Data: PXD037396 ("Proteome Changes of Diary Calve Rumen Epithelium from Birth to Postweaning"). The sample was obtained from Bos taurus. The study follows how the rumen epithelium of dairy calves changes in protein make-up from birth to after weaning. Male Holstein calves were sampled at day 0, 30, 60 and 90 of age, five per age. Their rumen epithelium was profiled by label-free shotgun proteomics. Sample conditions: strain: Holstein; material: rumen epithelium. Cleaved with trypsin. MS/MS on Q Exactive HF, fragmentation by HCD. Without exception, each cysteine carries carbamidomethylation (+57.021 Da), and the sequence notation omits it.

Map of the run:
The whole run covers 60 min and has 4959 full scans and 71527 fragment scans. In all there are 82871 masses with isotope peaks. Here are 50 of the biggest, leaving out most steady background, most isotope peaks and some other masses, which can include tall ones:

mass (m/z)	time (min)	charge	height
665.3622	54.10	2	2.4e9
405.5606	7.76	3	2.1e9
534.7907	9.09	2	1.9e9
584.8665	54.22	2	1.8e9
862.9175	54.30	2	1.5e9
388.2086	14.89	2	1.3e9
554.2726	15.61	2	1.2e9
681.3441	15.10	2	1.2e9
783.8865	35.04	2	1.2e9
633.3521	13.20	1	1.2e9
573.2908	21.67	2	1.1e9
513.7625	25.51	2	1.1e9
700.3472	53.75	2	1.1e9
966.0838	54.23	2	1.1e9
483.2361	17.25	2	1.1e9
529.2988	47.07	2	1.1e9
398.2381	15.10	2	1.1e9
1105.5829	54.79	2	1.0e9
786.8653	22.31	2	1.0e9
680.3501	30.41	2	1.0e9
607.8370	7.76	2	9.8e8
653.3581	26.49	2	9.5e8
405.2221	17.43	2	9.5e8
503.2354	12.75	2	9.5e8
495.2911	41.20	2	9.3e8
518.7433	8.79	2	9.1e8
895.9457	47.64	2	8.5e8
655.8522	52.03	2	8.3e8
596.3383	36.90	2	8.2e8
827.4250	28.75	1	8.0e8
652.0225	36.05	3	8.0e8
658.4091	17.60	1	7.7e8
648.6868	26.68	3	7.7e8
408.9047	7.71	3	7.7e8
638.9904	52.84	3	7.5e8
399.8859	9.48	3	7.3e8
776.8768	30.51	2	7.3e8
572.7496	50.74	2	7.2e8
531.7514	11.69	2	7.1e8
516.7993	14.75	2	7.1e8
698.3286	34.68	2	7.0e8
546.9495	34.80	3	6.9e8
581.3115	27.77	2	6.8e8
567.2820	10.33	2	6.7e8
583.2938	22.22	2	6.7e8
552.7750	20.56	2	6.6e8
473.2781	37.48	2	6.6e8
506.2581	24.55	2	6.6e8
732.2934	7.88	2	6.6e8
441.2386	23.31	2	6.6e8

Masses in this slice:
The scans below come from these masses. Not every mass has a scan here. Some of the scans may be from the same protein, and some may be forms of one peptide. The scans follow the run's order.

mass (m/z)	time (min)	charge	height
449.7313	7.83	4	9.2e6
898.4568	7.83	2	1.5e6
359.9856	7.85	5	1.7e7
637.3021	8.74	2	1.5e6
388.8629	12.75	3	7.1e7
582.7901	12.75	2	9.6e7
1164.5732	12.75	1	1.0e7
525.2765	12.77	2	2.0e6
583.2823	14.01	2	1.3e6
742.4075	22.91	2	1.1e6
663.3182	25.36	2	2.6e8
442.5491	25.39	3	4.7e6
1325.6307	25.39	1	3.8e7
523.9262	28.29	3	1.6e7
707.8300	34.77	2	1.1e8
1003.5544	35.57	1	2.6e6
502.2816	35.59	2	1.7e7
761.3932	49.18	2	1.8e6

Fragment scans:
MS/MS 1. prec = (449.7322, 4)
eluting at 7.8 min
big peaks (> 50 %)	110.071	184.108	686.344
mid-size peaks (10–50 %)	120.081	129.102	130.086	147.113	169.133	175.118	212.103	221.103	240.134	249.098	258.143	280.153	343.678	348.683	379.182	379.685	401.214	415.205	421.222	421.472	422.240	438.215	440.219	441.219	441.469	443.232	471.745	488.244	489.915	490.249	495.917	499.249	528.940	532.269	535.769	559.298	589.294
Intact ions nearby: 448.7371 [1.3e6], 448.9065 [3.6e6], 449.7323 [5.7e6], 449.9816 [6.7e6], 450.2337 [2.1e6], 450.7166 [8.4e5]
Peak assignments:
147.113  y1+
422.240  y3+
559.298  y4+
280.153  y4++
348.683  y5++
495.917  y12+++
528.940  y13+++
421.222  y14++++
212.103  b2+
129.102  y1-H2O+
130.086  y1-NH3+
258.143  y2-NH3+
184.108  a2+
110.071  Imm-H
120.081  Imm-F
421.472  y14++++ 13C
Leading candidate: NPVERPGNVHHHFQK (prob. 0.99)

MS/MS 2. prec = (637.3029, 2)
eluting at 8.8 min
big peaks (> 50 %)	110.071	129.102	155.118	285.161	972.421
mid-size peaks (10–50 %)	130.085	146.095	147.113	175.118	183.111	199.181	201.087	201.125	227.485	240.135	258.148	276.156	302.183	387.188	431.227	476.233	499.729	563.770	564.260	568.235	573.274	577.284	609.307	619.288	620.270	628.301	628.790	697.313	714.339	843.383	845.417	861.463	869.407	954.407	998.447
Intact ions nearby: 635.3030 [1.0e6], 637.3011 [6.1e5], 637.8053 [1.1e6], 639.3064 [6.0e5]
Peak assignments:
147.113  y1+
276.156  y2+
476.233  y4+
577.284  y5+
714.339  y6+
843.383  y7+
972.421  y8+
302.183  b2+
431.227  b3+
869.407  b7+
998.447  b8+
499.729  b8++
564.260  b9++
129.102  y1-H2O+
130.085  y1-NH3+
258.148  y2-H2O+
387.188  y3-H2O+
697.313  y6-NH3+
954.407  y8-H2O+
285.161  b2-NH3+
146.095  a1+
628.301  precursor-H2O++
628.790  precursor-NH3++
201.087  int. AE
110.071  Imm-H
Leading candidate: (+26.02)-FKEEHTAEEK (prob. 0.45); or anything else (prob. 0.55)

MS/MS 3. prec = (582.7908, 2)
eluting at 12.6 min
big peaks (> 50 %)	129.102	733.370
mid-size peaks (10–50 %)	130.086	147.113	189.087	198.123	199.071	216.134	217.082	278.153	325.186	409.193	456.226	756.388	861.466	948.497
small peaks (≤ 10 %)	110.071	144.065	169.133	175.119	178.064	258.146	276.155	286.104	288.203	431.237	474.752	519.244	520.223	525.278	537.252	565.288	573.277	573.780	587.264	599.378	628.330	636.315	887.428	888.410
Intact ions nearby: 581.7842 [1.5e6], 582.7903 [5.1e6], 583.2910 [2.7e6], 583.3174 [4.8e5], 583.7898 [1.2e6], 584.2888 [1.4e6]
Peak assignments:
147.113  y1+
278.153  y2+
409.193  y3+
537.252  y4+
636.315  y5+
733.370  y6+
861.466  y7+
431.237  y7++
948.497  y8+
474.752  y8++
525.278  y9++
217.082  b2+
628.330  b6+
756.388  b7+
887.428  b8+
129.102  y1-H2O+
130.086  y1-NH3+
519.244  y4-H2O+
520.223  y4-NH3+
199.071  b2-H2O+
286.104  b3-H2O+
189.087  a2+
573.780  precursor-H2O++
198.123  int. SK-H2O
216.134  int. SK
325.186  int. PVQ
456.226  int. PVQM
587.264  int. PVQMM
Leading candidate: DTSKPVQMMK (prob. 0.99)

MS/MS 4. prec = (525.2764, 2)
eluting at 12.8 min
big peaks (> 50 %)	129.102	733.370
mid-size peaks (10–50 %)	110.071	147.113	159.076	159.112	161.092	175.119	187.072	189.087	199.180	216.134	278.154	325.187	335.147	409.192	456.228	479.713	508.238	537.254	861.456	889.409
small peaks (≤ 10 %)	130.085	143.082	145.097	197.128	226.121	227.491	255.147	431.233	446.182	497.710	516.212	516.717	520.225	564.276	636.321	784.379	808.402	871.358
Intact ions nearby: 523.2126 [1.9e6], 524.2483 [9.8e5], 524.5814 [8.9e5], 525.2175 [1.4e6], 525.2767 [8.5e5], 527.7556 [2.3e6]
Compared with scan 3, this peptide measures about 115.03 Da lighter. The two peak together, so the shorter may have broken off the longer in the ion source. Shared peaks include scan 3's y1+, y2+, y3+, y4+, y5+, y6+, y7+ and y7++.
Peak assignments:
147.113  y1+
278.154  y2+
409.192  y3+
537.254  y4+
636.321  y5+
733.370  y6+
861.456  y7+
431.233  y7++
189.087  b2+
129.102  y1-H2O+
130.085  y1-NH3+
520.225  y4-NH3+
161.092  a2+
325.187  int. PVQ
456.228  int. PVQM
Leading candidate: TSKPVQMMK (prob. 0.99)

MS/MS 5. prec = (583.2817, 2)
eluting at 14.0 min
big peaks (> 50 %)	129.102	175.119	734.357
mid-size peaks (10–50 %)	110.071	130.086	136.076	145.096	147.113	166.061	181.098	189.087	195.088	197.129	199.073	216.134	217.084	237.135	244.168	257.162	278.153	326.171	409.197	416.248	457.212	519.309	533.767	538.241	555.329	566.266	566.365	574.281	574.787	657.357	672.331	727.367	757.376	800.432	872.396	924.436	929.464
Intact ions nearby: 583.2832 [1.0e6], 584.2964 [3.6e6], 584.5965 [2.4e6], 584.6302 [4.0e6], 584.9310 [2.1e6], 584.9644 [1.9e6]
Compared with scan 3, the neutral mass is about 0.98 Da heavier. Recurring here: scan 3's b2+, y1+, y2+ and y3+. Shifted by that mass: that scan's b7+ to 757.376, y4+ to 538.241, y6+ to 734.357.
Peak assignments:
147.113  y1+
278.153  y2+
409.197  y3+
538.241  y4+
734.357  y6+
217.084  b2+
757.376  b7+
129.102  y1-H2O+
130.086  y1-NH3+
199.073  b2-H2O+
189.087  a2+
574.281  precursor-H2O++
326.171  int. PVQ(+0.98)
457.212  int. PVQ(+0.98)M
574.787  precursor-H2O++ 13C
Leading candidate: DTSKPVQ(+0.98)MMK (prob. 0.99)

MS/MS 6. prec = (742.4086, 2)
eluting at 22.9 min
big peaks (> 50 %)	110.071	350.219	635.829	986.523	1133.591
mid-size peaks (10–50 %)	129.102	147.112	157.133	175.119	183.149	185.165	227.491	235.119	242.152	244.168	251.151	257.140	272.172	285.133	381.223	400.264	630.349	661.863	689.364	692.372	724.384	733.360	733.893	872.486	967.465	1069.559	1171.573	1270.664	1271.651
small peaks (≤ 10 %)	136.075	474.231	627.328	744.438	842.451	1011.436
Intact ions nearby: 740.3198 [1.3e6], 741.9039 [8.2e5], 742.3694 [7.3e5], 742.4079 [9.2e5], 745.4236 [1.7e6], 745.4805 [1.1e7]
Peak assignments:
175.119  y1+
272.172  y2+
400.264  y3+
630.349  y5+
872.486  y7+
986.523  y8+
1133.591  y9+
1270.664  y10+
635.829  y10++
692.372  y11++
350.219  b3+
185.165  a2+
251.151  int. LH
257.140  int. HF-CO
285.133  int. HF
110.071  Imm-H
Leading candidate: VLHFNEITEKPR selected as M+1 (prob. 0.99)

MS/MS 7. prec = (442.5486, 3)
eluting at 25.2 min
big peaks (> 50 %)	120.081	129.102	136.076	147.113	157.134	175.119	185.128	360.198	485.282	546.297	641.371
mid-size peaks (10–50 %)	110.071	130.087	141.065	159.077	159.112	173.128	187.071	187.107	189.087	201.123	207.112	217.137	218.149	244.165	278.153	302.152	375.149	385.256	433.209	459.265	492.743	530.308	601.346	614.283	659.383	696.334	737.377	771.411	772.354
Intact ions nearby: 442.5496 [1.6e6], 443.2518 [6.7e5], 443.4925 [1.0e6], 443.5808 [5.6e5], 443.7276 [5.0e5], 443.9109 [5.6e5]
Peak assignments:
175.119  y1+
360.198  y3+
459.265  y4+
546.297  y5+
659.383  y6+
189.087  b2+
375.149  b4+
641.371  y6-H2O+
136.076  Imm-Y
Leading candidate: STDAYELSVANR (prob. 0.99)

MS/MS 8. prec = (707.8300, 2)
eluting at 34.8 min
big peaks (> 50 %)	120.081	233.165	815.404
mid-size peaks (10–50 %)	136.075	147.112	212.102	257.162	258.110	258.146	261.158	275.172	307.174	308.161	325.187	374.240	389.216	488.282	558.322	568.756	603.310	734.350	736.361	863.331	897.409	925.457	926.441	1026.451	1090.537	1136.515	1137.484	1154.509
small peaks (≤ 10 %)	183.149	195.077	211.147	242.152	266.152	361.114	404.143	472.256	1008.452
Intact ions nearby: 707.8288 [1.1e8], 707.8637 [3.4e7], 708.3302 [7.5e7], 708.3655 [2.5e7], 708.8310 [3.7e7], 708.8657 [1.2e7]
Peak assignments:
147.112  y1+
275.172  y2+
374.240  y3+
488.282  y4+
603.310  y5+
734.350  y6+
897.409  y7+
1026.451  y8+
1154.509  y9+
261.158  b2+
389.216  b3+
257.162  y2-H2O+
258.146  y2-NH3+
1008.452  y8-H2O+
1136.515  y9-H2O+
1137.484  y9-NH3+
568.756  y9-H2O++
233.165  a2+
258.110  int. QE
361.114  int. MDN
120.081  Imm-F
136.075  Imm-Y
Leading candidate: FLQEYMDNVQK (prob. 0.90)
Looks chimeric with: NPLFQPCPSLNK [z=2] - b2+ 212.102, b3+ 325.187, b4+ 472.256, y5+ 558.322, y7+ 815.404, y9+ 1090.537

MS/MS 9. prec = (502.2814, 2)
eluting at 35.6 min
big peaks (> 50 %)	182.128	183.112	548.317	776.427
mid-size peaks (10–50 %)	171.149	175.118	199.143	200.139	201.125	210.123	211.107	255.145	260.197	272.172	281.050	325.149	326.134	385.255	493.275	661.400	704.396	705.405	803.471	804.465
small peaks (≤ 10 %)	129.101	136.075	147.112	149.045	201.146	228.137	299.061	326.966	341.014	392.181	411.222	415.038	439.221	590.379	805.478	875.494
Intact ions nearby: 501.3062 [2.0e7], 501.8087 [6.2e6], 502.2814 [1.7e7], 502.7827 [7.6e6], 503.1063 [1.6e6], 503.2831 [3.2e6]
Peak assignments:
175.118  y1+
272.172  y2+
385.255  y3+
548.317  y4+
661.400  y5+
776.427  y6+
875.494  y7+
228.137  b2+
255.145  y2-NH3+
210.123  b2-H2O+
211.107  b2-NH3+
325.149  b3-H2O+
326.134  b3-NH3+
439.221  b4-NH3+
200.139  a2+
493.275  precursor-H2O++
392.181  int. DLY
136.075  Imm-Y
Leading candidate: QVDLYLPR (prob. 0.99)

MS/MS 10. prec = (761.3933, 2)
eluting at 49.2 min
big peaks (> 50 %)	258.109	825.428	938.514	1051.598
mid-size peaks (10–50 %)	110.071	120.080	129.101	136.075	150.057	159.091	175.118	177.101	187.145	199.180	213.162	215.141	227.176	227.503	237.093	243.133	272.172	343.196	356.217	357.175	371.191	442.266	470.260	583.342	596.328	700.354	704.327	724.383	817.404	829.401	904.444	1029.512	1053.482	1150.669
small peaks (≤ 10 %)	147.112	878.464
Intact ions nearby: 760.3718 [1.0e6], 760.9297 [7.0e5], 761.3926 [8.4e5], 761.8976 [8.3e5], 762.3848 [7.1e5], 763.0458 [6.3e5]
Peak assignments:
150.057  y1+
237.093  y2+
1053.482  y9+
227.176  b2+
356.217  b3+
199.180  a2+
136.075  Imm-Y
Leading candidate: ILEIPYKGEELSM (prob. 0.65); or anything else (prob. 0.35)

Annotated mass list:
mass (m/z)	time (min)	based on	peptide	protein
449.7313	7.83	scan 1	NPVERPGNVHHHFQK	Serpin domain-containing protein (A0A3Q1ML33)
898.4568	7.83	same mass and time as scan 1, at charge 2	NPVERPGNVHHHFQK	Serpin domain-containing protein (A0A3Q1ML33)
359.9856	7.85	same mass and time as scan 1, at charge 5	NPVERPGNVHHHFQK	Serpin domain-containing protein (A0A3Q1ML33)
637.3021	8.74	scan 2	(+26.02)-FKEEHTAEEK (only a guess)	Serpin domain-containing protein (A0A3Q1ML33), if the peptide is right
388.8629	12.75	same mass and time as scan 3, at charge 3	DTSKPVQMMK	Serpin domain-containing protein (A0A3Q1ML33)
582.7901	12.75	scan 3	DTSKPVQMMK	Serpin domain-containing protein (A0A3Q1ML33)
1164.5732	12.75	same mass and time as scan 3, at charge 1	DTSKPVQMMK	Serpin domain-containing protein (A0A3Q1ML33)
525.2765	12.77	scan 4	TSKPVQMMK	Serpin domain-containing protein (A0A3Q1ML33)
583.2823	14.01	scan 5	DTSKPVQ(+0.98)MMK	Serpin domain-containing protein (A0A3Q1ML33)
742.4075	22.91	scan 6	VLHFNEITEKPR selected as M+1	Serpin domain-containing protein (A0A3Q1ML33)
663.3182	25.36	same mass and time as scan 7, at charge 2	STDAYELSVANR	Serpin domain-containing protein (A0A3Q1ML33)
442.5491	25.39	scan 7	STDAYELSVANR	Serpin domain-containing protein (A0A3Q1ML33)
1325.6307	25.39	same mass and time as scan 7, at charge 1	STDAYELSVANR	Serpin domain-containing protein (A0A3Q1ML33)
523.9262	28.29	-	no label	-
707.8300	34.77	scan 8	FLQEYMDNVQK	Serpin domain-containing protein (A0A3Q1ML33)
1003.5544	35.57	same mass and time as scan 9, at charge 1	QVDLYLPR	Serpin domain-containing protein (A0A3Q1ML33)
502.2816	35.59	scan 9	QVDLYLPR	Serpin domain-containing protein (A0A3Q1ML33)
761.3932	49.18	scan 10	ILEIPYKGEELSM (uncertain)	Serpin domain-containing protein (A0A3Q1ML33), if the peptide is right

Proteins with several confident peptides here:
- Scans 1, 3, 4, 5, 6, 7, 8 and 9: 7 peptides of Serpin domain-containing protein (LOC519132, A0A3Q1ML33). These scans cover residues 56-67, 73-87, 95-106, 115-125, 205-214 and 279-286 of its 390 residues. Scans 2 and 10 may belong here too.